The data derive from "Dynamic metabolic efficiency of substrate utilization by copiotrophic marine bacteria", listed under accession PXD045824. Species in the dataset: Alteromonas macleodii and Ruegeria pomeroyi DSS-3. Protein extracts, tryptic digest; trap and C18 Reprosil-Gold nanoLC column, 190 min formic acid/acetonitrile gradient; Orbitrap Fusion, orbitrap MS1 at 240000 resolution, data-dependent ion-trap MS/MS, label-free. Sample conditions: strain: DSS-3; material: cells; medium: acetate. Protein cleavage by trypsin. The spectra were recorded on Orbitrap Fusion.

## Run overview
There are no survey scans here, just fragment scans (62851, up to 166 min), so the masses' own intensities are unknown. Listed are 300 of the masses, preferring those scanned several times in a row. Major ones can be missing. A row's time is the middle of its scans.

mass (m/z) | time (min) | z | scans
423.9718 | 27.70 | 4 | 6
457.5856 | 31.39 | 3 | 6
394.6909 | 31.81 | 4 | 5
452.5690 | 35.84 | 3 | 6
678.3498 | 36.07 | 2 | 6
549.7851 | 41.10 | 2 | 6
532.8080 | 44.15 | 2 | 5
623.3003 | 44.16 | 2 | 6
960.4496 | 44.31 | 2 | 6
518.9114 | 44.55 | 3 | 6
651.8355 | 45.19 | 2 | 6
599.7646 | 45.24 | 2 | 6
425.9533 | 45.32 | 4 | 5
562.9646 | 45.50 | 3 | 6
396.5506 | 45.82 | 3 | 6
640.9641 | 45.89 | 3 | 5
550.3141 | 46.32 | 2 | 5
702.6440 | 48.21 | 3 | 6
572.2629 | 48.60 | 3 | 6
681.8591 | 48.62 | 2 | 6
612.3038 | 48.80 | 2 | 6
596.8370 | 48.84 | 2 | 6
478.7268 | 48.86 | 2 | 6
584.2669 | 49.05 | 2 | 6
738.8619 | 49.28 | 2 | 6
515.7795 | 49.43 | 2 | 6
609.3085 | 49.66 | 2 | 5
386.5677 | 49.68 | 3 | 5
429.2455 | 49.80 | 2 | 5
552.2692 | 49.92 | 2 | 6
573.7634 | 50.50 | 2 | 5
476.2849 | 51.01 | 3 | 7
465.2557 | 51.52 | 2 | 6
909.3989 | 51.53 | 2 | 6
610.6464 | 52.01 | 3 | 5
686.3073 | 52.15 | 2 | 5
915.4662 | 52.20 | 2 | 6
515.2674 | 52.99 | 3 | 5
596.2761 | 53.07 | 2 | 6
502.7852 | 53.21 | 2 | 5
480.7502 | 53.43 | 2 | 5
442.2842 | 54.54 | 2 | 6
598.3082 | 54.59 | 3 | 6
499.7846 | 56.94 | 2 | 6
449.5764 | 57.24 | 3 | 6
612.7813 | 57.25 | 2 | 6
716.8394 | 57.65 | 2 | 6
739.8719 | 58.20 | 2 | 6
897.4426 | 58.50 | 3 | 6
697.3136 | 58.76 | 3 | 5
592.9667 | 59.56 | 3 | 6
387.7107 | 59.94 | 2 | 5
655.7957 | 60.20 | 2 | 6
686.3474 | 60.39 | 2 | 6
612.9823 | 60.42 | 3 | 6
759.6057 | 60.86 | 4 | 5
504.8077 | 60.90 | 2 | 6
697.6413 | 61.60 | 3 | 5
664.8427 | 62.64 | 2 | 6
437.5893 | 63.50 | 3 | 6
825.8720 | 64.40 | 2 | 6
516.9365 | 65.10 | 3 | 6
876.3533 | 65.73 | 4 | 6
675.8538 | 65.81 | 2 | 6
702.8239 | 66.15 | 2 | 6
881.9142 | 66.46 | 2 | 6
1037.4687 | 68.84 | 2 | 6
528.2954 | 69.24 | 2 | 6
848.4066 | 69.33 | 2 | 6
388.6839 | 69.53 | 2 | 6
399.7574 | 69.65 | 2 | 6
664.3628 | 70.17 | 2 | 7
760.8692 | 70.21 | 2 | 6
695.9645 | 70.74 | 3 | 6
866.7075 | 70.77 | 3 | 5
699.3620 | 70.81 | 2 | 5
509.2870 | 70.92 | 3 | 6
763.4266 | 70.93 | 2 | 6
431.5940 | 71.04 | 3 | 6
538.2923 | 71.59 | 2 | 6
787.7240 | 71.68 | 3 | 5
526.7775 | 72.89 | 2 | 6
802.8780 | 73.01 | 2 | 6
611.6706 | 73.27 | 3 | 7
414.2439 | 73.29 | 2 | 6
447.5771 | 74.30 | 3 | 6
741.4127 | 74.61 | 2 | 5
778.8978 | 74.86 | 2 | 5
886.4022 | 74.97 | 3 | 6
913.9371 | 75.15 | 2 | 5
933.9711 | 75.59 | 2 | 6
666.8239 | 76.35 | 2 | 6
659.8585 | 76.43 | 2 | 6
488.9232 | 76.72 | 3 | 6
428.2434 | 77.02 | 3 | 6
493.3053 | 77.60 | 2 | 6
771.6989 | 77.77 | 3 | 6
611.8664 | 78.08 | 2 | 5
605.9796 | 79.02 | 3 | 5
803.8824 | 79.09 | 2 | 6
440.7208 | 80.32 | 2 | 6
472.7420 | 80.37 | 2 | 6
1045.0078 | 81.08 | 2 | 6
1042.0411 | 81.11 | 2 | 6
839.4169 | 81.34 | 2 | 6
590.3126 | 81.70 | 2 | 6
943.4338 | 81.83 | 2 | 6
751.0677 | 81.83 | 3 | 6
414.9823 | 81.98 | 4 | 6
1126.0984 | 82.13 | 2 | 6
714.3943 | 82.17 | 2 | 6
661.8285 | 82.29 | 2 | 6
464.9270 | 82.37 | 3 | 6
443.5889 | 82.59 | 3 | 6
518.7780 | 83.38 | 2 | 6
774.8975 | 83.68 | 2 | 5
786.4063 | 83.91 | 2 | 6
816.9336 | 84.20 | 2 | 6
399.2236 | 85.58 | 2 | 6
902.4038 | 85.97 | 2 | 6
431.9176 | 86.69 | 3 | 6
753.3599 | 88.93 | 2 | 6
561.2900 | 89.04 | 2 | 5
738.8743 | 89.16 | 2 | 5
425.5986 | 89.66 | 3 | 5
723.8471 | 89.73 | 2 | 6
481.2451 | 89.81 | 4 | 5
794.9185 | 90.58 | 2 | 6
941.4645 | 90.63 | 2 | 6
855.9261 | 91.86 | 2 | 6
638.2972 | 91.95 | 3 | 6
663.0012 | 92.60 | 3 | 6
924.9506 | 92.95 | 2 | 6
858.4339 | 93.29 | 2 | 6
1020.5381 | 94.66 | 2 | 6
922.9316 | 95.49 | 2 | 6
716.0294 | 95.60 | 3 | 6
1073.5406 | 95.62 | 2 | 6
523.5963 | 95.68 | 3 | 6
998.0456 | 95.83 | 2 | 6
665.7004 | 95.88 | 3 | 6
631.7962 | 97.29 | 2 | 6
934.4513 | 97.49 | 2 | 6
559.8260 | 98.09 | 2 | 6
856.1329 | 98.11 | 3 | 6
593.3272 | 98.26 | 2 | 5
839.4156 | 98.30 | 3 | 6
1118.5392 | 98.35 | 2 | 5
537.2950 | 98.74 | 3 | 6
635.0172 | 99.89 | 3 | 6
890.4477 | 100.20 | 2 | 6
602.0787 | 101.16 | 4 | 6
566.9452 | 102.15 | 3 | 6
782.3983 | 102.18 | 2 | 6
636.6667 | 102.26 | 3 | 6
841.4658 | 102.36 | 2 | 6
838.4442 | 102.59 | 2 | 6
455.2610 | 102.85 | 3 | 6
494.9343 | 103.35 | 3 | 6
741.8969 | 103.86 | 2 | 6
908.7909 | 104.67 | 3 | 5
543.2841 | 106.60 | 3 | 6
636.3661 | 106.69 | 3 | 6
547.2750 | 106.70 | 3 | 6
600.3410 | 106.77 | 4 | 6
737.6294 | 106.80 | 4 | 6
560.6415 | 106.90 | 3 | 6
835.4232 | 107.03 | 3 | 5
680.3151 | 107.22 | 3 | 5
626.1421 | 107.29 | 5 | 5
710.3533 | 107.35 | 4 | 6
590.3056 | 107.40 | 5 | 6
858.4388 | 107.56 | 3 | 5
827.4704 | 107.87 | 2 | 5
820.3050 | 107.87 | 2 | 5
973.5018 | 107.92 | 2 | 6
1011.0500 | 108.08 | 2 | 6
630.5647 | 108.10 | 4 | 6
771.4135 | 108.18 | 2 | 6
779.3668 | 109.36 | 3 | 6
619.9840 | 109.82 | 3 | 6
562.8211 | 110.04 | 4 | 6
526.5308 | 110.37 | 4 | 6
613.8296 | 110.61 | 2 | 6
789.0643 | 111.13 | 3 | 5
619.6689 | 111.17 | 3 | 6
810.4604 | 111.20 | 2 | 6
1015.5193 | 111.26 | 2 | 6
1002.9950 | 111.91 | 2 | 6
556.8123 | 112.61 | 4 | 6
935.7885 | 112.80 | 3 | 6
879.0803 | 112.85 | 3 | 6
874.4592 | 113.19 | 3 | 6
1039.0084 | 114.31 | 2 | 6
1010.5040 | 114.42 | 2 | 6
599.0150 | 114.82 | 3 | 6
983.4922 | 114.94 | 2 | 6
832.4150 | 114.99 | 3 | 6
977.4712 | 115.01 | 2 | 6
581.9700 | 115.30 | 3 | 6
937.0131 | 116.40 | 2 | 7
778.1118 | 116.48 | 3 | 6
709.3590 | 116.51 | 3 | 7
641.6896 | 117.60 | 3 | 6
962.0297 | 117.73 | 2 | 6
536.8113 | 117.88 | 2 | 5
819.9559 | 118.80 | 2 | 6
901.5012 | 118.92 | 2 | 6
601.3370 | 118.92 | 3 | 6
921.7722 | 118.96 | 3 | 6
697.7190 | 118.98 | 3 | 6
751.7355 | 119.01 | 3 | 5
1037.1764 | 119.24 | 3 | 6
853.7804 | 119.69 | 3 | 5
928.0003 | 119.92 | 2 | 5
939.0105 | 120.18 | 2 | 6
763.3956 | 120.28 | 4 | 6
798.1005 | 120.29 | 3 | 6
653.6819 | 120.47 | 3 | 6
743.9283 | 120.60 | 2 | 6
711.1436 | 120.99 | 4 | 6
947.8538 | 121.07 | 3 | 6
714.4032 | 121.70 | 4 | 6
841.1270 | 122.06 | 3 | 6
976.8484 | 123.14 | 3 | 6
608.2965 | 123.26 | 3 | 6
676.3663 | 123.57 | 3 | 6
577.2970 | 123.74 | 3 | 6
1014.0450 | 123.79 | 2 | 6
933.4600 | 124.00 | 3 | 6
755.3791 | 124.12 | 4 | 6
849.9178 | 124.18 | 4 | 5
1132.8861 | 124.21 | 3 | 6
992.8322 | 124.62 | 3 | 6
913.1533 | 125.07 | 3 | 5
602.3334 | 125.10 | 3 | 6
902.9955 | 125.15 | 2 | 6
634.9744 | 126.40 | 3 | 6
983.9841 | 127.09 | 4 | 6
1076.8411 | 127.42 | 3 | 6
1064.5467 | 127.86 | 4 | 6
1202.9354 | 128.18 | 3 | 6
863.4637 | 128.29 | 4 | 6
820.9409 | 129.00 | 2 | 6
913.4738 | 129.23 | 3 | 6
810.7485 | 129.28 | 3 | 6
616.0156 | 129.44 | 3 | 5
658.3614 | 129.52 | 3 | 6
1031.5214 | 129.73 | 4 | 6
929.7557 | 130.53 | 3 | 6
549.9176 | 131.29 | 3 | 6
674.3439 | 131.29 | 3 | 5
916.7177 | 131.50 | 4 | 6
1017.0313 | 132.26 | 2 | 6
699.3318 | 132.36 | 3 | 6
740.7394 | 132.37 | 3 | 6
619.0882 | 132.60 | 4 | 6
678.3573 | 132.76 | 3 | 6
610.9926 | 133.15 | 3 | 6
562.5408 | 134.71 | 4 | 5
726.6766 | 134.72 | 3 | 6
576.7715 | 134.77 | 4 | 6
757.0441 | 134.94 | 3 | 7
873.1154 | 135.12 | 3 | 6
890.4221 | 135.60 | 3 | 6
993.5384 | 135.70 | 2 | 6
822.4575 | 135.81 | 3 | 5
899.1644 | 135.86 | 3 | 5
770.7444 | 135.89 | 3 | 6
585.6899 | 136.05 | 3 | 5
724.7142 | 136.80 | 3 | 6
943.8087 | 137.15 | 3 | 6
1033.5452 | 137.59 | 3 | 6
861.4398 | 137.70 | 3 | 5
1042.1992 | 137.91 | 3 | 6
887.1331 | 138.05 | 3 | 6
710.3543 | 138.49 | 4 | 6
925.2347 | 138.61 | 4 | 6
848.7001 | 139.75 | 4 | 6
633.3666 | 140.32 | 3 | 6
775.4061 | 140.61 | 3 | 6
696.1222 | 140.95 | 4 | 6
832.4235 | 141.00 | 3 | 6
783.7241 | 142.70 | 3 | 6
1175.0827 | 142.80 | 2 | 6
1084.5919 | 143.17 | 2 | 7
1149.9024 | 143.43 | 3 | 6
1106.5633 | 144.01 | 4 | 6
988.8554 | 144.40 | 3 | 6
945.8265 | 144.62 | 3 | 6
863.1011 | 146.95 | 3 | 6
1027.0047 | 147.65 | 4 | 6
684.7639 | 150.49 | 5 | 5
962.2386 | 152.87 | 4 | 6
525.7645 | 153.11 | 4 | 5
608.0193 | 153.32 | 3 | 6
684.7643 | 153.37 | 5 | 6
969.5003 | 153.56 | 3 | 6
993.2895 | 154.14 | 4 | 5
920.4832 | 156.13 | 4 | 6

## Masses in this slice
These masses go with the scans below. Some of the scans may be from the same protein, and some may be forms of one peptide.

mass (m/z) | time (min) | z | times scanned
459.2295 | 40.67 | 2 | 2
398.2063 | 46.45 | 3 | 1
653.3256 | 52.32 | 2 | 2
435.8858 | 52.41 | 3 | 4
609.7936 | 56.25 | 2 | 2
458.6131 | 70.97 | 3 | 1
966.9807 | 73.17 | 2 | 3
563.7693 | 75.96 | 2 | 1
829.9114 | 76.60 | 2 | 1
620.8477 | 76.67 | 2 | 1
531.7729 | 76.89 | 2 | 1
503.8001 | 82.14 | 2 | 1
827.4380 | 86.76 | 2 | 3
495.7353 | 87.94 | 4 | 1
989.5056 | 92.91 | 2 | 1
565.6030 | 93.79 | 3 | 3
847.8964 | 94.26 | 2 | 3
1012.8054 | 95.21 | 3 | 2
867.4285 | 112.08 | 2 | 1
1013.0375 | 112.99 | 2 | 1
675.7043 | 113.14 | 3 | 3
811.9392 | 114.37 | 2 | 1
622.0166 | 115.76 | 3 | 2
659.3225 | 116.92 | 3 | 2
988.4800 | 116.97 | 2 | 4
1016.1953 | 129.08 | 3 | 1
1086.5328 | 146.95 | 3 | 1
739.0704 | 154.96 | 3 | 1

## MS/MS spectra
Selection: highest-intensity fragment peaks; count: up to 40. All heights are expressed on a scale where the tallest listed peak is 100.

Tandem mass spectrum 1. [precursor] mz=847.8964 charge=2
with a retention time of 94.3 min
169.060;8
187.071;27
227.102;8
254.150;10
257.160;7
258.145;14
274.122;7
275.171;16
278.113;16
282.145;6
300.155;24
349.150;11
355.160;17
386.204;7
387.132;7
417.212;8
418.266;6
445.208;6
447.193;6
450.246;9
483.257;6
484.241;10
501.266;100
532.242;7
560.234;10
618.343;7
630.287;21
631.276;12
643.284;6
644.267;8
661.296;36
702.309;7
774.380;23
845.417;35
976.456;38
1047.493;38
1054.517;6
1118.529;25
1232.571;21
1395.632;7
What each peak is: 169.060 [b2-H2O], 187.071 [b2], 227.102 [internal PE], 257.160 [y2-H2O], 258.145 [y2-NH3], 274.122 [internal LC[+57.0215]], 275.171 [y2], 278.113 [internal YN], 282.145 [b3-H2O], 300.155 [b3], 349.150 [internal YNA], 355.160 [internal PEQ], 386.204 [y3-H2O], 387.132 [internal C[+57.0215]PE], 445.208 [b4-H2O], 483.257 [y4-H2O], 484.241 [y4-NH3], 501.266 [y4], 560.234 [b5-NH3], 630.287 [b6-H2O], 631.276 [b6-NH3], 643.284 [y5-H2O], 644.267 [y5-NH3], 661.296 [y5], 702.309 [b7-NH3], 774.380 [y6], 845.417 [y7], 976.456 [y8], 1047.493 [y9], 1118.529 [y10], 1232.571 [y11], 1395.632 [y12]
Likeliest peptide: EGLYNAAMALC[+57.0215]PEQK, near certain

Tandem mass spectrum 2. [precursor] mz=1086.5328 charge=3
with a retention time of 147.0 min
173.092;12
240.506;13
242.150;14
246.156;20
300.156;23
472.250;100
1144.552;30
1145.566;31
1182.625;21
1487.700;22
What each peak is: 173.092 [internal TA], 242.150 [internal GAI], 246.156 [y2], 300.156 [b3], 472.250 [y4], 1144.552 [y11], 1145.566 [y11+i]
Likeliest peptide: ADLLTAIADEIDAC[+57.0215]GGAITEIGTQESGLPEAR, toss-up

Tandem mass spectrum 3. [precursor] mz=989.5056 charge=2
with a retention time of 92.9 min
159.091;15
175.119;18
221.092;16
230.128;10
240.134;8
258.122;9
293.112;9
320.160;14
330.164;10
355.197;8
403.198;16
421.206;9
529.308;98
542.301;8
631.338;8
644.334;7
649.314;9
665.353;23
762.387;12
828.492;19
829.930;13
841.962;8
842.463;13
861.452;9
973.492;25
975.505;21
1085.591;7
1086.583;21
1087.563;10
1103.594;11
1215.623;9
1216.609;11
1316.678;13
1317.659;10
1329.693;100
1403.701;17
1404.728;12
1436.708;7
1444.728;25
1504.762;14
What each peak is: 175.119 [y1], 221.092 [b2], 320.160 [b3], 330.164 [internal TLD], 355.197 [internal PEK], 403.198 [b4-H2O], 421.206 [b4], 542.301 [y5-H2O], 649.314 [b6], 665.353 [y12^2], 762.387 [y7], 829.930 [y15^2], 861.452 [y8], 975.505 [y9], 1085.591 [y10-H2O], 1086.583 [y10-NH3], 1103.594 [y10], 1215.623 [y11-NH3], 1216.609 [b11], 1329.693 [y12], 1444.728 [y13]
Likeliest peptide: YGVTLDPEKNVMALNGTR, near certain
Probable second peptide in the scan: WASGATSTEISELDPSVAR [z=2] - 258.122 [b2], 529.308 [y5], 644.334 [y6], 973.492 [y9], 1403.701 [y13]

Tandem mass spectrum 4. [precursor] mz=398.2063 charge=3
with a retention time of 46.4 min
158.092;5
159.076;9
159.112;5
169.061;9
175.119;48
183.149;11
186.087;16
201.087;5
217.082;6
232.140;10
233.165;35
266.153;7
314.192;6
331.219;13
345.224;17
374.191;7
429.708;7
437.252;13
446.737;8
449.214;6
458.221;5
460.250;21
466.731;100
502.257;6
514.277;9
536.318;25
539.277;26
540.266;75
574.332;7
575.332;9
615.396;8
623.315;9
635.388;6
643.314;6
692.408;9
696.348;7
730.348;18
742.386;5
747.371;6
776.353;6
What each peak is: 158.092 [y1-NH3], 175.119 [y1], 186.087 [internal GQ], 201.087 [internal EA], 217.082 [internal SE], 233.165 [a2], 266.153 [y4^2], 314.192 [y2-NH3], 331.219 [y2], 374.191 [y6^2], 429.708 [y7-NH3^2], 458.221 [y8-NH3^2], 466.731 [y8^2], 514.277 [y4-NH3], 540.266 [y9^2], 643.314 [y5-NH3], 730.348 [y6-NH3], 747.371 [y6]
Likeliest peptide: LFGQSEAERR, near certain

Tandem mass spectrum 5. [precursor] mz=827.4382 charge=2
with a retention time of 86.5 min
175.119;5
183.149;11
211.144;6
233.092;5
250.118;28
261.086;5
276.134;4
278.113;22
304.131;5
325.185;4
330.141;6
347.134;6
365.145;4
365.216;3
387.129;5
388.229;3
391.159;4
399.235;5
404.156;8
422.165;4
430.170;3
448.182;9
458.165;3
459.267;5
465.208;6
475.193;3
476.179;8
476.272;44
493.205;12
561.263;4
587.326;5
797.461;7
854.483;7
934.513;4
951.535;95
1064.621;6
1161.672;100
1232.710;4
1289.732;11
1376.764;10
What each peak is: 175.119 [y1], 183.149 [internal PL-CO], 211.144 [internal PL], 250.118 [a2], 261.086 [b2-NH3], 278.113 [b2], 347.134 [b3-H2O], 365.145 [b3], 365.216 [internal PLPG], 388.229 [y4], 399.235 [y8^2], 404.156 [b4-H2O], 422.165 [b4], 459.267 [y5], 465.208 [a5], 475.193 [b5-H2O], 476.179 [b5-NH3], 476.272 [y10^2], 493.205 [b5], 587.326 [y6], 797.461 [y8], 854.483 [y9], 934.513 [y10-NH3], 951.535 [y10], 1064.621 [y11], 1161.672 [y12], 1232.710 [y13], 1289.732 [y14], 1376.764 [y15]
Likeliest peptide: NYSGAPLPGPLQAAAAR, near certain

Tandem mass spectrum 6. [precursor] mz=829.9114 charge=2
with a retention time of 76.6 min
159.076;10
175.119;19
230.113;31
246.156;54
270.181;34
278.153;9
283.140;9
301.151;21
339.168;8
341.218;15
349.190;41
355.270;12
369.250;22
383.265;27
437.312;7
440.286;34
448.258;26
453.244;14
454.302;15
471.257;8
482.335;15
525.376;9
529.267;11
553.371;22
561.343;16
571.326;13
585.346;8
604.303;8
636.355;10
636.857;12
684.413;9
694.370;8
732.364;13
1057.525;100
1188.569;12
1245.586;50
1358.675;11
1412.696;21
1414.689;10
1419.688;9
What each peak is: 159.076 [b2], 175.119 [y1], 230.113 [b3], 283.140 [b4-H2O], 301.151 [b4], 453.244 [b6-H2O], 471.257 [b6], 529.267 [y9^2], 604.303 [y5], 732.364 [y6], 1057.525 [y9], 1188.569 [y10], 1245.586 [y11], 1358.675 [y12], 1412.696 [y13-NH3]
Likeliest peptide: SAAALGMPLDQTEAQR, near certain

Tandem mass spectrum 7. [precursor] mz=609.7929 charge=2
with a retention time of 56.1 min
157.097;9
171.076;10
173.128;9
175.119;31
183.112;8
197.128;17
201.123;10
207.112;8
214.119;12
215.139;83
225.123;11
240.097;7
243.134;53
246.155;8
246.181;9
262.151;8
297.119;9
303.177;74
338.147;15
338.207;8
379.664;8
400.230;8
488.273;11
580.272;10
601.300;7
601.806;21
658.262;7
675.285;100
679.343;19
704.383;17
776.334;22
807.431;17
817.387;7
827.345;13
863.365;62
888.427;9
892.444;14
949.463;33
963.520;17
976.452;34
What each peak is: 173.128 [internal LS-CO], 175.119 [y1], 183.112 [internal LS-H2O], 201.123 [internal LS], 215.139 [a2], 225.123 [b2-H2O], 243.134 [b2], 303.177 [y2], 338.147 [y5^2], 338.207 [b3-H2O], 379.664 [y6-H2O^2], 658.262 [y5-NH3], 675.285 [y5], 776.334 [y6], 863.365 [y7], 976.452 [y8]
Likeliest peptide: ELLSTPC[+57.0215]DQR, near certain

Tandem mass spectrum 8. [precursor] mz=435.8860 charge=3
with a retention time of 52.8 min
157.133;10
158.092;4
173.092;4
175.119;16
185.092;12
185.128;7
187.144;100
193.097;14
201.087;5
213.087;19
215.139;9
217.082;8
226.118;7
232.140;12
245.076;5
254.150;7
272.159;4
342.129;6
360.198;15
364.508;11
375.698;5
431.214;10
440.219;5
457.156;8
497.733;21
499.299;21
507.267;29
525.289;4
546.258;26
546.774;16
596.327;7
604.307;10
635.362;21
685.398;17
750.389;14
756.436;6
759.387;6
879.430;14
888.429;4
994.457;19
What each peak is: 158.092 [y1-NH3], 175.119 [y1], 185.092 [internal PD-CO], 187.144 [a2], 213.087 [internal PD], 215.139 [b2], 217.082 [internal DE-CO], 232.140 [y2], 245.076 [internal DE], 342.129 [internal PDE], 360.198 [y3], 364.508 [y9^3], 375.698 [y6^2], 431.214 [y7-H2O^2], 440.219 [y7^2], 457.156 [internal PDED], 497.733 [y8^2], 507.267 [y4], 546.258 [y9^2], 635.362 [y5], 750.389 [y6], 879.430 [y7], 994.457 [y8]
Likeliest peptide: TIPDEDKFQGR, near certain

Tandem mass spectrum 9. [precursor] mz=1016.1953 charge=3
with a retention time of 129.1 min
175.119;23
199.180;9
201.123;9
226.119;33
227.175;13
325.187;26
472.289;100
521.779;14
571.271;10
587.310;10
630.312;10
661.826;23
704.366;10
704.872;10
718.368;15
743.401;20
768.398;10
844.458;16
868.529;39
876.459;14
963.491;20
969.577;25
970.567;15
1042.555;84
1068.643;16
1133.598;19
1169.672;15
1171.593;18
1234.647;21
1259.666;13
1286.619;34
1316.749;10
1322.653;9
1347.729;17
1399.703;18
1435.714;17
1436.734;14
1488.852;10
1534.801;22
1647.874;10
What each peak is: 175.119 [y1], 199.180 [internal LI-CO], 201.123 [b2], 227.175 [internal LI], 472.289 [y4], 521.779 [y10^2], 571.271 [internal PTTGVD], 587.310 [y5], 661.826 [b12^2], 718.368 [b13^2], 743.401 [y7], 844.458 [y8], 1042.555 [y10], 1171.593 [y11], 1234.647 [y23-H2O^2], 1286.619 [y12], 1322.653 [b12], 1399.703 [y13], 1435.714 [b13], 1436.734 [b27^2], 1534.801 [b14], 1647.874 [b15]
Likeliest peptide: LSLC[+57.0215]SALIHDPDLVILDEPTTGVDPLSR, very likely

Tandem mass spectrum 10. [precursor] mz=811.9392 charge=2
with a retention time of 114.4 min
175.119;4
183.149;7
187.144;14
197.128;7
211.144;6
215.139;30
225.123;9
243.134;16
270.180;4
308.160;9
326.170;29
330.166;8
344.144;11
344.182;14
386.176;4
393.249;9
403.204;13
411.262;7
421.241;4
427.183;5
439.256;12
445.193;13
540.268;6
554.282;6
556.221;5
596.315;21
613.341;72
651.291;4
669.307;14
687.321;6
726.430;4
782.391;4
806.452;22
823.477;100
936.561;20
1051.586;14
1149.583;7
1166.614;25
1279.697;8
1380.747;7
What each peak is: 183.149 [internal LP-CO], 211.144 [internal LP], 215.139 [a2], 225.123 [b2-H2O], 243.134 [b2], 326.170 [b3-H2O], 330.166 [internal TID], 344.144 [internal IDD], 344.182 [b3], 386.176 [y3-NH3], 403.204 [y3], 439.256 [b4-H2O], 445.193 [internal TIDD], 554.282 [b5-H2O], 596.315 [y5-NH3], 613.341 [y5], 669.307 [b6-H2O], 687.321 [b6], 726.430 [y6], 782.391 [b7-H2O], 806.452 [y7-NH3], 823.477 [y7], 936.561 [y8], 1051.586 [y9], 1149.583 [y10-NH3], 1166.614 [y10], 1279.697 [y11], 1380.747 [y12]
Likeliest peptide: ELTIDDLPIPIRNN, near certain

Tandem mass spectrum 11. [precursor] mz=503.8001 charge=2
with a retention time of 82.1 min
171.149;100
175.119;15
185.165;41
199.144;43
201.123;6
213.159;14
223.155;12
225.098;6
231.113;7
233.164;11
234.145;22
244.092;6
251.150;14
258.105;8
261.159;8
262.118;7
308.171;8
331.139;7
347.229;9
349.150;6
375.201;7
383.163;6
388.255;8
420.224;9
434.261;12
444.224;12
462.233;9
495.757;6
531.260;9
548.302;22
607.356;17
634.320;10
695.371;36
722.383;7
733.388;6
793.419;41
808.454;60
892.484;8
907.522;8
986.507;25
What each peak is: 171.149 [a2], 199.144 [b2], 201.123 [internal SL], 233.164 [internal LF-CO], 234.145 [y2], 261.159 [internal LF], 262.118 [internal FN], 331.139 [internal FNS-H2O], 347.229 [y3], 349.150 [internal FNS], 375.201 [internal LFN], 434.261 [y4], 462.233 [internal LFNS], 548.302 [y5], 695.371 [y6], 808.454 [y7], 907.522 [y8]
Likeliest peptide: VVLFNSLSK, near certain
Probable second peptide in the scan: IVADTLFAR [z=2] - 175.119 [y1], 213.159 [b2], 607.356 [y5], 722.383 [y6], 793.419 [y7], 892.484 [y8]

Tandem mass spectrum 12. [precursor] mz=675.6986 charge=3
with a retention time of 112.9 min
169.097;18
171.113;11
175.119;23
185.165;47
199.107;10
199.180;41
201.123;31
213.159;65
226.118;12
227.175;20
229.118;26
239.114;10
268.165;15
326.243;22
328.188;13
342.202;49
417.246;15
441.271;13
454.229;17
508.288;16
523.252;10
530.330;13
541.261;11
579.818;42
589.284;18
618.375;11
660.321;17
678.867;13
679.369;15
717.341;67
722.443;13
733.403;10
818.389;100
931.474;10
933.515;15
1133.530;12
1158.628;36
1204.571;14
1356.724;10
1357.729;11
What each peak is: 169.097 [internal PA], 171.113 [internal AV], 175.119 [y1], 185.165 [a2], 199.180 [internal LI-CO], 201.123 [internal SI], 213.159 [b2], 227.175 [internal LI], 229.118 [internal VE], 268.165 [internal PAV], 326.243 [b3], 342.202 [internal IVE], 454.229 [internal PAVAD], 541.261 [internal PAVADS], 589.284 [y4], 660.321 [y5], 717.341 [y6], 722.443 [b7], 818.389 [y7], 931.474 [y8], 1133.530 [y10], 1204.571 [y11]
Likeliest peptide: VLIVEPAVADSITGANWNR, near certain

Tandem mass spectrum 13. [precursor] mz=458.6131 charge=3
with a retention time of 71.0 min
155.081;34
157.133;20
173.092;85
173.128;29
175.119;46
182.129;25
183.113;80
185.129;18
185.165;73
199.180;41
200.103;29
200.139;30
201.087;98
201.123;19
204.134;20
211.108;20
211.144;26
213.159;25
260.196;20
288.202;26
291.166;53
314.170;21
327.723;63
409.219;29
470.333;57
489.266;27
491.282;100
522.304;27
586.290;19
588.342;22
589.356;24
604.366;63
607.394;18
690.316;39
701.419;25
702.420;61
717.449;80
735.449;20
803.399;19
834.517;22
What each peak is: 200.139 [a2], 211.108 [b2-NH3], 260.196 [y2], 409.219 [b5-H2O], 470.333 [y4], 522.304 [b6-H2O], 607.394 [y5], 735.449 [y6], 834.517 [y7]
Likeliest peptide: QVGAALVQHPLIK, very likely
Probable second peptide in the scan: AELISLSGK [z=2] - 201.087 [b2], 204.134 [y2], 291.166 [y3], 314.170 [b3], 491.282 [y5], 604.366 [y6], 717.449 [y7]

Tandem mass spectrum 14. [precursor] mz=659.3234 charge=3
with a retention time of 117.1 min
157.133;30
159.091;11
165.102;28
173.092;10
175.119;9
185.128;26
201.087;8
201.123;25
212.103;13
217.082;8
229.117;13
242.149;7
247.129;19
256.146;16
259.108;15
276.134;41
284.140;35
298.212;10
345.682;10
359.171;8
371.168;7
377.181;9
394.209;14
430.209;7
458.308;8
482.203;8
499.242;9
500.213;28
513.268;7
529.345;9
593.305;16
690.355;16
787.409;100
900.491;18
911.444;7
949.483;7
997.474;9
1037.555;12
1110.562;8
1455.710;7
What each peak is: 159.091 [immonium W], 229.117 [y2-H2O], 247.129 [y2], 259.108 [b2-NH3], 276.134 [b2], 359.171 [b3-H2O], 377.181 [b3], 430.209 [b4-H2O]
Likeliest peptide: FQTAASNVKPWPWTDLD, toss-up
Probable second peptide in the scan: ALLAEAGLPNGFETTLHLPPPSYAR [z=4] - 175.119 [y1], 185.128 [b2], 298.212 [b3], 593.305 [y5], 690.355 [y6], 787.409 [y7], 900.491 [y8], 1037.555 [y9]

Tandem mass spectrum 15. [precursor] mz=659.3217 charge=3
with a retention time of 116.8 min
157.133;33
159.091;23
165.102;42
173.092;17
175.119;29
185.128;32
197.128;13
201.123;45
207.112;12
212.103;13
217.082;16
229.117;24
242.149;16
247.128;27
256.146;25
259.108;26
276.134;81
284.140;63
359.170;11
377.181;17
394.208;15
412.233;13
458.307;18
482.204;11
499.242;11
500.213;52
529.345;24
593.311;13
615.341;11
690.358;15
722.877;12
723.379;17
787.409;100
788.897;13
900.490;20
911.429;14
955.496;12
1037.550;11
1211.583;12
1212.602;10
What each peak is: 159.091 [immonium W], 229.117 [y2-H2O], 247.128 [y2], 259.108 [b2-NH3], 276.134 [b2], 359.170 [b3-H2O], 377.181 [b3], 412.233 [internal KPW], 500.213 [internal PWTD], 1212.602 [b11-H2O]
Likeliest peptide: FQTAASNVKPWPWTDLD, toss-up
Probable second peptide in the scan: ALLAEAGLPNGFETTLHLPPPSYAR [z=4] - 175.119 [y1], 185.128 [b2], 690.358 [y6], 787.409 [y7], 900.490 [y8], 1037.550 [y9]

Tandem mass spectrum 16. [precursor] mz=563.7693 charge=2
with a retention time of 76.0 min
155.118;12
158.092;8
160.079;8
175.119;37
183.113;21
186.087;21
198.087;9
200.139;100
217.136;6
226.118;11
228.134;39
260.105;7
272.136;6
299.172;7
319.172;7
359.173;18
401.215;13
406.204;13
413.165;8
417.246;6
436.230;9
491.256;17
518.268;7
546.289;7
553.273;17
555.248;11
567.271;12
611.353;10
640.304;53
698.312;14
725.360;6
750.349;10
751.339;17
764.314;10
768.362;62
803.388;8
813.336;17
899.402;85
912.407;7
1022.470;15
What each peak is: 158.092 [y1-NH3], 175.119 [y1], 200.139 [a2], 228.134 [b2], 260.105 [internal MQ], 319.172 [y3], 359.173 [b3], 406.204 [y4], 553.273 [y5], 640.304 [y6], 750.349 [y7-H2O], 751.339 [y7-NH3], 768.362 [y7], 899.402 [y8]
Likeliest peptide: NLMQSFSGSR, near certain
Probable second peptide in the scan: QSVDMMFNR [z=2] - 436.230 [y3], 567.271 [y4], 698.312 [y5], 813.336 [y6], 912.407 [y7]

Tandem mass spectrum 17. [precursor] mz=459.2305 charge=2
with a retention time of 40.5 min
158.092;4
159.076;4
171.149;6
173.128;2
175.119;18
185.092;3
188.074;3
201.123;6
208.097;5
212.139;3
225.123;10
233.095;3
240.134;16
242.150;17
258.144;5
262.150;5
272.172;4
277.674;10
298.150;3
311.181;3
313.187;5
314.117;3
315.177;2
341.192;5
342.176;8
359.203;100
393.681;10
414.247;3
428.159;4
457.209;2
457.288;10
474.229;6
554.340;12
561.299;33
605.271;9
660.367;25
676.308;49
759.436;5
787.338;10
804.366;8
What each peak is: 158.092 [y1-NH3], 175.119 [y1], 185.092 [internal PS], 225.123 [b2-NH3], 242.150 [b2], 262.150 [y2], 313.187 [b3], 341.192 [y3-H2O], 342.176 [y3-NH3], 359.203 [y3], 393.681 [y7-H2O^2], 474.229 [y4], 605.271 [y5], 676.308 [y6], 787.338 [y7-NH3], 804.366 [y7]
Likeliest peptide: IQAMDPSR, near certain

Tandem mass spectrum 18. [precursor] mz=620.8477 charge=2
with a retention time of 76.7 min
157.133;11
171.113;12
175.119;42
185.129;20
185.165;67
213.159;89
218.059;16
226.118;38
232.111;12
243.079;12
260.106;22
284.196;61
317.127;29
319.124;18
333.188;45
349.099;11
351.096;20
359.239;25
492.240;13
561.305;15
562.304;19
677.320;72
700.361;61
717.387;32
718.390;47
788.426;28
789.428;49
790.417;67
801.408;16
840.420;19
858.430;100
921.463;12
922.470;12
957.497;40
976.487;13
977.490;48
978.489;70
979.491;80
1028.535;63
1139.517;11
What each peak is: 157.133 [internal LA-CO], 171.113 [internal AV], 175.119 [y1], 185.129 [internal LA], 185.165 [a2], 213.159 [b2], 284.196 [b3], 359.239 [y3], 562.304 [y11-H2O^2], 700.361 [y6], 801.408 [y7], 840.420 [y8-H2O], 858.430 [y8], 957.497 [y9], 1028.535 [y10]
Likeliest peptide: VLAVGTPEDLAR, near certain

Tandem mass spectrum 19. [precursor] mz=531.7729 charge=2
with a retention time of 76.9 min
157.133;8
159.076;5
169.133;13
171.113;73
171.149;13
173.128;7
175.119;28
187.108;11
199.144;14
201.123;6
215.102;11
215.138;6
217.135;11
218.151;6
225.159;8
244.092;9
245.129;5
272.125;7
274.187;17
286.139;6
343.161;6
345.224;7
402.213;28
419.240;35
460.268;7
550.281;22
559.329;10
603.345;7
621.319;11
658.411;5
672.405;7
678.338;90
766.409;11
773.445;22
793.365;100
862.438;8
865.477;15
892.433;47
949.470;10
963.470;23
What each peak is: 171.113 [b2], 175.119 [y1], 187.108 [internal VD-CO], 215.102 [internal VD], 217.135 [internal PF-CO], 244.092 [internal DGA], 245.129 [internal PF], 272.125 [internal VDG], 286.139 [internal AVD], 343.161 [internal AVDG], 402.213 [y3-NH3], 419.240 [y3], 550.281 [y4], 621.319 [y5], 678.338 [y6], 793.365 [y7], 892.433 [y8], 963.470 [y9]
Likeliest peptide: VAVDGAMPFR, near certain

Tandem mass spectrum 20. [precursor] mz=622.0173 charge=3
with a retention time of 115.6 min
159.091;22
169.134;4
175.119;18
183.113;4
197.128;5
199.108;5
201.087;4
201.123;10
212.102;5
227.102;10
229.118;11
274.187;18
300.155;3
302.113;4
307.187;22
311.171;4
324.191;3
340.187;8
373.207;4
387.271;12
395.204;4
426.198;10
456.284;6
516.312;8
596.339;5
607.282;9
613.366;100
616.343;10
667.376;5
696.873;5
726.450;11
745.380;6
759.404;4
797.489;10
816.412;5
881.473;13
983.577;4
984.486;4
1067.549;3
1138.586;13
What each peak is: 159.091 [immonium W], 175.119 [y1], 199.108 [internal PE-CO], 212.102 [internal PN], 227.102 [internal PE], 274.187 [y2], 302.113 [internal DW], 307.187 [y5^2], 311.171 [internal PNV], 340.187 [internal IPE], 387.271 [y3], 426.198 [internal VDPN], 456.284 [b4], 516.312 [y4], 596.339 [y5-NH3], 613.366 [y5], 616.343 [p-NH3^3], 667.376 [b6], 726.450 [y6], 797.489 [y7], 881.473 [b8], 1067.549 [b9], 1138.586 [b10]
Likeliest peptide: IKVDPNVDWAIPELVR, near certain

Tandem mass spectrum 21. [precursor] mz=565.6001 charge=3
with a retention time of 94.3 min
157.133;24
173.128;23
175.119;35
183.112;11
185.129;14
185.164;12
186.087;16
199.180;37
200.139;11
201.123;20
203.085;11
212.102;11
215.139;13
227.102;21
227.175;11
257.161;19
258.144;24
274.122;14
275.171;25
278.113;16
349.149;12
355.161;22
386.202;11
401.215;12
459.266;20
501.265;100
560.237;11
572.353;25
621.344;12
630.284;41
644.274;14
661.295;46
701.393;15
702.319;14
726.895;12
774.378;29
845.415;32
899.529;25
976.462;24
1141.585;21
The same neutral mass as scan 1, at another charge and at about the same time. Shared peaks include scan 1's y2, y4, y5, y6, y7 and y8.
What each peak is: 157.133 [internal AL-CO], 185.129 [internal AL], 186.087 [internal NA], 203.085 [internal AM], 227.102 [internal PE], 257.161 [y2-H2O], 258.144 [y2-NH3], 274.122 [internal LC[+57.0215]], 275.171 [y2], 278.113 [internal YN], 349.149 [internal YNA], 355.161 [internal PEQ], 386.202 [y3-H2O], 501.265 [y4], 560.237 [b5-NH3], 630.284 [b6-H2O], 644.274 [y5-NH3], 661.295 [y5], 774.378 [y6], 845.415 [y7], 976.462 [y8]
Likeliest peptide: EGLYNAAMALC[+57.0215]PEQK, very likely

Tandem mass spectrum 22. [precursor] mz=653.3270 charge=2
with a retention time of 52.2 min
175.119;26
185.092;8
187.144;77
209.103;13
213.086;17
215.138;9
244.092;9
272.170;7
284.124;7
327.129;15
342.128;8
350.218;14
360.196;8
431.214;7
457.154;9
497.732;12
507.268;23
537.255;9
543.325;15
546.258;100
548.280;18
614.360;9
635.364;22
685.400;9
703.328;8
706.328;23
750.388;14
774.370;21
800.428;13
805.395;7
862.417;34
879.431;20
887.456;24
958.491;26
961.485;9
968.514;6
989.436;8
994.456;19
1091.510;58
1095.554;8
The same neutral mass as scan 8, in a different charge state. Recurring here: scan 8's y3, y4, y5, y6, y7, y8, y8^2 and y9^2.
What each peak is: 175.119 [y1], 185.092 [internal PD-CO], 187.144 [a2], 213.086 [internal PD], 215.138 [b2], 342.128 [internal PDE], 360.196 [y3], 431.214 [y7-H2O^2], 457.154 [internal PDED], 497.732 [y8^2], 507.268 [y4], 537.255 [y9-H2O^2], 546.258 [y9^2], 635.364 [y5], 750.388 [y6], 879.431 [y7], 994.456 [y8], 1091.510 [y9]
Likeliest peptide: TIPDEDKFQGR, near certain
Probable second peptide in the scan: NREVM[+15.9949]GATNPADAAPGTIR [z=3] - 543.325 [y5], 614.360 [y6], 685.400 [y7], 800.428 [y8], 968.514 [y10]

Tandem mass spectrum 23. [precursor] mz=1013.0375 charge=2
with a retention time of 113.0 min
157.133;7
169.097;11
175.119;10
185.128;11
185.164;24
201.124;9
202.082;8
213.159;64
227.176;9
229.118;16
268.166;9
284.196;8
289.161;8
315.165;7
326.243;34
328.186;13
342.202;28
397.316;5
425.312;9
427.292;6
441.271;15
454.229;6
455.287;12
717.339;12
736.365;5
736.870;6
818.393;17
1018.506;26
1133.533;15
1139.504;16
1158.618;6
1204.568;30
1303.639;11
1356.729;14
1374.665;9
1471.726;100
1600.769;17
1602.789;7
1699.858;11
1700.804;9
The same neutral mass as scan 12, in a different charge state and at about the same time. Recurring here: that scan's b2, b3, y1, y6, y7, y10 and y11.
What each peak is: 169.097 [internal PA], 175.119 [y1], 185.164 [a2], 201.124 [internal SI], 213.159 [b2], 227.176 [internal LI], 229.118 [internal VE], 268.166 [internal PAV], 289.161 [y2], 326.243 [b3], 342.202 [internal IVE], 397.316 [a4], 425.312 [b4], 454.229 [internal PAVAD], 455.287 [internal LIVE], 717.339 [y6], 736.365 [y14^2], 736.870 [y14^2+i], 818.393 [y7], 1018.506 [y9], 1133.533 [y10], 1204.568 [y11], 1303.639 [y12], 1374.665 [y13], 1471.726 [y14], 1600.769 [y15]
Likeliest peptide: VLIVEPAVADSITGANWNR, near certain

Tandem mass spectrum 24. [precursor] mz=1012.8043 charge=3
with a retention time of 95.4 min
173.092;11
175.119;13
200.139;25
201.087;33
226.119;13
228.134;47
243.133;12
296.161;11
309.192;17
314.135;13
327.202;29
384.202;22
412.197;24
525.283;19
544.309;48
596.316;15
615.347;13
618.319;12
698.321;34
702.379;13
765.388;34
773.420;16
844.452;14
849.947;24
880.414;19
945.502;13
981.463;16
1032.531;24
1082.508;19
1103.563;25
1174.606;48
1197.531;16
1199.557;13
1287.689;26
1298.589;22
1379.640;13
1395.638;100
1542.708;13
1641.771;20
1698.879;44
What each peak is: 173.092 [a2], 175.119 [y1], 201.087 [b2], 243.133 [internal LE], 296.161 [b3-H2O], 314.135 [internal PTD], 618.319 [y6], 698.321 [y13^2], 765.388 [y7], 880.414 [y8], 981.463 [y9], 1082.508 [y10], 1197.531 [y11], 1298.589 [y12], 1379.640 [b14], 1395.638 [y13], 1542.708 [b15], 1641.771 [b16]
Likeliest peptide: EALEGAGSGIVHEEYVPTDTTDFTAAAER, very likely
Probable second peptide in the scan: QVVPAGWIAASTAASAPTAAGK [z=2] - 228.134 [b2], 327.202 [b3], 544.309 [y6], 615.347 [y7], 702.379 [y8], 844.452 [y10], 945.502 [y11], 1032.531 [y12], 1103.563 [y13], 1174.606 [y14], 1287.689 [y15], 1698.879 [y19]

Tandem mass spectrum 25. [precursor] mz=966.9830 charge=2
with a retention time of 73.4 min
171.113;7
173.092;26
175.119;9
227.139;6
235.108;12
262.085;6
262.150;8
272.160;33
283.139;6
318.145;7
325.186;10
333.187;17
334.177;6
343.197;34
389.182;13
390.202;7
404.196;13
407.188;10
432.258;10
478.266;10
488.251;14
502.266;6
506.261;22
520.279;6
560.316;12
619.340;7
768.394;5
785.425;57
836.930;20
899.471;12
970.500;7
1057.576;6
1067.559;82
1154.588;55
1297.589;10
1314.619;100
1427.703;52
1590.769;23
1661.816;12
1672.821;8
What each peak is: 171.113 [internal AV], 173.092 [b2], 175.119 [y1], 235.108 [internal AY], 262.150 [y2], 272.160 [b3], 283.139 [internal PAN], 325.186 [b4-H2O], 333.187 [y3], 334.177 [internal VAY], 343.197 [b4], 432.258 [y4], 478.266 [a5], 488.251 [b5-H2O], 506.261 [b5], 560.316 [y6], 619.340 [b6], 768.394 [y8-NH3], 785.425 [y8], 899.471 [y9], 970.500 [y10], 1067.559 [y11], 1154.588 [y12], 1297.589 [y13-NH3], 1314.619 [y13], 1427.703 [y14], 1590.769 [y15], 1661.816 [y16]
Likeliest peptide: TAVAYIC[+57.0215]SPANPQGAVASR, near certain

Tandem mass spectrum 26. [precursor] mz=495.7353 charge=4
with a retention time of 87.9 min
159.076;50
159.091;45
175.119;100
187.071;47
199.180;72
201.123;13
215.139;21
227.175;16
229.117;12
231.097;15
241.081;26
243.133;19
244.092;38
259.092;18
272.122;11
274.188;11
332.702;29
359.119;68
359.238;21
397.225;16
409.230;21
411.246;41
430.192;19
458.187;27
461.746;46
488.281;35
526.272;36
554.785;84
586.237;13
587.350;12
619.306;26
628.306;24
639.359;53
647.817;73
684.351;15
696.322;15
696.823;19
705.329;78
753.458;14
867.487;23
What each peak is: 159.076 [a2], 159.091 [immonium W], 175.119 [y1], 187.071 [b2], 201.123 [internal ID-CO], 229.117 [internal ID], 231.097 [internal EE-CO], 241.081 [internal EE-H2O], 244.092 [b3], 259.092 [internal EE], 272.122 [internal GDV], 332.702 [y5^2], 359.119 [b4], 397.225 [y6^2], 409.230 [y3], 430.192 [a5], 458.187 [b5], 461.746 [y7^2], 554.785 [y8^2], 619.306 [y9^2], 647.817 [y10^2], 696.322 [y11-H2O^2], 696.823 [y11-NH3^2], 705.329 [y11^2]
Likeliest peptide: DAGDVIDGEWEEVRPHR, near certain

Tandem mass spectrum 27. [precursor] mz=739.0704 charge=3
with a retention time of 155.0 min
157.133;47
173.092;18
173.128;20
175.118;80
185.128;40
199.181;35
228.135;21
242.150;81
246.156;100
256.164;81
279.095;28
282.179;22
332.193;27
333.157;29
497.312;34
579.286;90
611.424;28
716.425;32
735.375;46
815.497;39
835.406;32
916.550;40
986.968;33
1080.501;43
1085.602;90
What each peak is: -
Likeliest peptide: none found

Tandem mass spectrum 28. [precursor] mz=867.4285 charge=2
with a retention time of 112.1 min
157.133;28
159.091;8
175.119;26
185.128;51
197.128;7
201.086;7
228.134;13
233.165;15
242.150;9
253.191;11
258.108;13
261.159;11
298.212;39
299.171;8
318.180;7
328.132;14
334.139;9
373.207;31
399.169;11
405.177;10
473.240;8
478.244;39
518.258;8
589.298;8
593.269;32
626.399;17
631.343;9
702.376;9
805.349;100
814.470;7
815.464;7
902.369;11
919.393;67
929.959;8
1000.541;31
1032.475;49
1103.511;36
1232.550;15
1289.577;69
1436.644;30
What each peak is: 157.133 [a2], 175.119 [y1], 185.128 [b2], 201.086 [internal EA], 228.134 [internal LN], 233.165 [internal LF-CO], 258.108 [internal GEA], 261.159 [internal LF], 298.212 [b3], 299.171 [internal ALN], 318.180 [internal LFG], 334.139 [internal FGE], 405.177 [internal FGEA], 478.244 [y4], 593.269 [y5], 631.343 [b6], 702.376 [b7], 805.349 [y7], 815.464 [b8], 902.369 [y8-NH3], 919.393 [y8], 1032.475 [y9], 1103.511 [y10], 1232.550 [y11], 1289.577 [y12], 1436.644 [y13]
Likeliest peptide: ALLFGEALNPDDMATR, near certain

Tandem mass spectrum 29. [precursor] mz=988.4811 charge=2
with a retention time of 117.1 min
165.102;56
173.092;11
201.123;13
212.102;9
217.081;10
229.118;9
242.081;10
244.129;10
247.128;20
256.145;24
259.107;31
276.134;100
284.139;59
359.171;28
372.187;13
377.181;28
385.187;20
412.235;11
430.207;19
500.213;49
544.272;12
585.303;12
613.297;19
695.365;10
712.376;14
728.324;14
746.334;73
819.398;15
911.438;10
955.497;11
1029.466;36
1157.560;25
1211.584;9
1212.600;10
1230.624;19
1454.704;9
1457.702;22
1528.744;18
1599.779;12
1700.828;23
What each peak is: 173.092 [internal TA], 217.081 [internal TD], 229.118 [y2-H2O], 244.129 [internal TAA], 247.128 [y2], 256.145 [internal PW-CO], 259.107 [b2-NH3], 276.134 [b2], 284.139 [internal PW], 359.171 [b3-H2O], 372.187 [internal QTAA], 377.181 [b3], 385.187 [internal PWT], 412.235 [internal KPW], 430.207 [b4-H2O], 500.213 [internal PWTD], 613.297 [internal PWTDL], 728.324 [y6-H2O], 746.334 [y6], 819.398 [b8], 1029.466 [y8], 1157.560 [y9], 1230.624 [b11], 1457.702 [y12], 1528.744 [y13], 1599.779 [y14], 1700.828 [y15]
Likeliest peptide: FQTAASNVKPWPWTDLD, near certain

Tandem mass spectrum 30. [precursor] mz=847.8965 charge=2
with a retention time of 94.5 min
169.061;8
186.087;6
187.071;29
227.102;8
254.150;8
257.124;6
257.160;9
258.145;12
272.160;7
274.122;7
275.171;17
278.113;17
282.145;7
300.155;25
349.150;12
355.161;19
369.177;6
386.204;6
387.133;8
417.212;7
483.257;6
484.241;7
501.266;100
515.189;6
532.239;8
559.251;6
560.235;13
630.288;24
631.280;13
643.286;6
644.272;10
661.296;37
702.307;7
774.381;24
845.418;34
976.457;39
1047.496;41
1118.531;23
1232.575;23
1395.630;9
The same neutral mass as scan 21, at another charge and at about the same time. Shared peaks include scan 21's y2, y4, y5, y6, y7 and y8.
What each peak is: 169.061 [b2-H2O], 186.087 [internal NA], 187.071 [b2], 227.102 [internal PE], 257.124 [internal NAA], 257.160 [y2-H2O], 258.145 [y2-NH3], 272.160 [a3], 274.122 [internal LC[+57.0215]], 275.171 [y2], 278.113 [internal YN], 282.145 [b3-H2O], 300.155 [b3], 349.150 [internal YNA], 355.161 [internal PEQ], 386.204 [y3-H2O], 387.133 [internal C[+57.0215]PE], 483.257 [y4-H2O], 484.241 [y4-NH3], 501.266 [y4], 515.189 [internal C[+57.0215]PEQ], 559.251 [b5-H2O], 560.235 [b5-NH3], 630.288 [b6-H2O], 643.286 [y5-H2O], 644.272 [y5-NH3], 661.296 [y5], 702.307 [b7-NH3], 774.381 [y6], 845.418 [y7], 976.457 [y8], 1047.496 [y9], 1118.531 [y10], 1232.575 [y11], 1395.630 [y12]
Likeliest peptide: EGLYNAAMALC[+57.0215]PEQK, near certain

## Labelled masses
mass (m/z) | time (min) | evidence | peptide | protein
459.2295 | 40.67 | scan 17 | IQAMDPSR | Branched-chain amino acid ABC transporter, periplasmic branched-chain amino acid-binding protein (Q5LM59)
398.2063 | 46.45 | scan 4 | LFGQSEAERR | ABC transporter, ATP binding/permease protein (Q5LWQ5)
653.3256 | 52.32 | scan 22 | TIPDEDKFQGR | DUF4389 domain-containing protein (Q5LW86)
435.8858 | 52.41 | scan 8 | TIPDEDKFQGR | DUF4389 domain-containing protein (Q5LW86)
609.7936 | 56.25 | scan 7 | ELLSTPC[+57.0215]DQR | Aldehyde dehydrogenase family protein (Q5LKW9)
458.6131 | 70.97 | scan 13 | QVGAALVQHPLIK | Aldehyde dehydrogenase family protein (Q5LKW9)
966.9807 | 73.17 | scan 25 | TAVAYIC[+57.0215]SPANPQGAVASR | Aminotransferase, classes I and II (Q5LMZ5)
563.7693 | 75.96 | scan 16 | NLMQSFSGSR | ABC transporter, ATP binding/permease protein (Q5LWQ5)
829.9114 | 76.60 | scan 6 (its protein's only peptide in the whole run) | SAAALGMPLDQTEAQR | Probable branched-chain-amino-acid aminotransferase (Q5LUX7) (rests on one peptide)
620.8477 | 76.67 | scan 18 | VLAVGTPEDLAR | ABC transporter, ATP binding/permease protein (Q5LWQ5)
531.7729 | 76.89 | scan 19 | VAVDGAMPFR | ABC transporter, ATP binding/permease protein (Q5LWQ5)
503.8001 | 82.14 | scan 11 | VVLFNSLSK | Aminotransferase, classes I and II (Q5LMZ5)
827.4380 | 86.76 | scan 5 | NYSGAPLPGPLQAAAAR | Aminotransferase, classes I and II (Q5LMZ5)
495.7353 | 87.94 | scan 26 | DAGDVIDGEWEEVRPHR | fxsA
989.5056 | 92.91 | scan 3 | YGVTLDPEKNVMALNGTR | Aminotransferase, classes I and II (Q5LMZ5)
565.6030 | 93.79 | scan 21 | EGLYNAAMALC[+57.0215]PEQK | Aminotransferase, classes I and II (Q5LMZ5)
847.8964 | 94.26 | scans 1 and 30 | EGLYNAAMALC[+57.0215]PEQK | Aminotransferase, classes I and II (Q5LMZ5)
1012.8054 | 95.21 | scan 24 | EALEGAGSGIVHEEYVPTDTTDFTAAAER | Branched-chain amino acid ABC transporter, periplasmic branched-chain amino acid-binding protein (Q5LM59)
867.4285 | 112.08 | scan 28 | ALLFGEALNPDDMATR | ABC transporter, ATP binding/permease protein (Q5LWQ5)
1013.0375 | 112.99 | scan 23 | VLIVEPAVADSITGANWNR | Branched-chain amino acid ABC transporter, periplasmic branched-chain amino acid-binding protein (Q5LM59)
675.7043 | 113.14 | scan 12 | VLIVEPAVADSITGANWNR | Branched-chain amino acid ABC transporter, periplasmic branched-chain amino acid-binding protein (Q5LM59)
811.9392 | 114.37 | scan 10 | ELTIDDLPIPIRNN | Branched-chain amino acid ABC transporter, periplasmic branched-chain amino acid-binding protein (Q5LM59)
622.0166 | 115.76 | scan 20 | IKVDPNVDWAIPELVR | Branched-chain amino acid ABC transporter, periplasmic branched-chain amino acid-binding protein (Q5LM59)
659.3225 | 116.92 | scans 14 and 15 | FQTAASNVKPWPWTDLD (uncertain) | DUF4389 domain-containing protein (Q5LW86), if the peptide is right
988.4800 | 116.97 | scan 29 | FQTAASNVKPWPWTDLD | DUF4389 domain-containing protein (Q5LW86)
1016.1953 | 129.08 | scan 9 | LSLC[+57.0215]SALIHDPDLVILDEPTTGVDPLSR | ABC transporter, ATP binding/permease protein (Q5LWQ5)
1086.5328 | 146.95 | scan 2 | ADLLTAIADEIDAC[+57.0215]GGAITEIGTQESGLPEAR (uncertain) | Aldehyde dehydrogenase family protein (Q5LKW9), if the peptide is right
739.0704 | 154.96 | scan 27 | unknown | -

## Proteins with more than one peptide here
- Scans 1, 3, 5, 11, 21, 25 and 30: 5 peptides of Aminotransferase, classes I and II (SPO3417, Q5LMZ5). These scans cover residues 82-114, 168-186, 235-243 and 270-286 of its 393 residues.
- Scans 4, 9, 16, 18, 19 and 28: 6 peptides of ABC transporter, ATP binding/permease protein (SPO0110, Q5LWQ5). These scans cover residues 110-119, 150-177, 327-342, 479-490, 598-607 and 654-663 of its 908 residues.
- Scans 7 and 13: 2 peptides of Aldehyde dehydrogenase family protein (SPOA0260, Q5LKW9). These scans cover residues 220-232 and 356-365 of its 502 residues. Scan 2 may belong here too.
- Scans 8, 22 and 29: 2 peptides of DUF4389 domain-containing protein (SPO0456, Q5LW86). These scans cover residues 2-12 and 86-102 of its 102 residues. Scans 14 and 15 may belong here too.
- Scans 10, 12, 17, 20, 23 and 24: 5 peptides of Branched-chain amino acid ABC transporter, periplasmic branched-chain amino acid-binding protein (SPO3705, Q5LM59). These scans cover residues 117-135, 181-209, 237-244 and 362-391 of its 391 residues.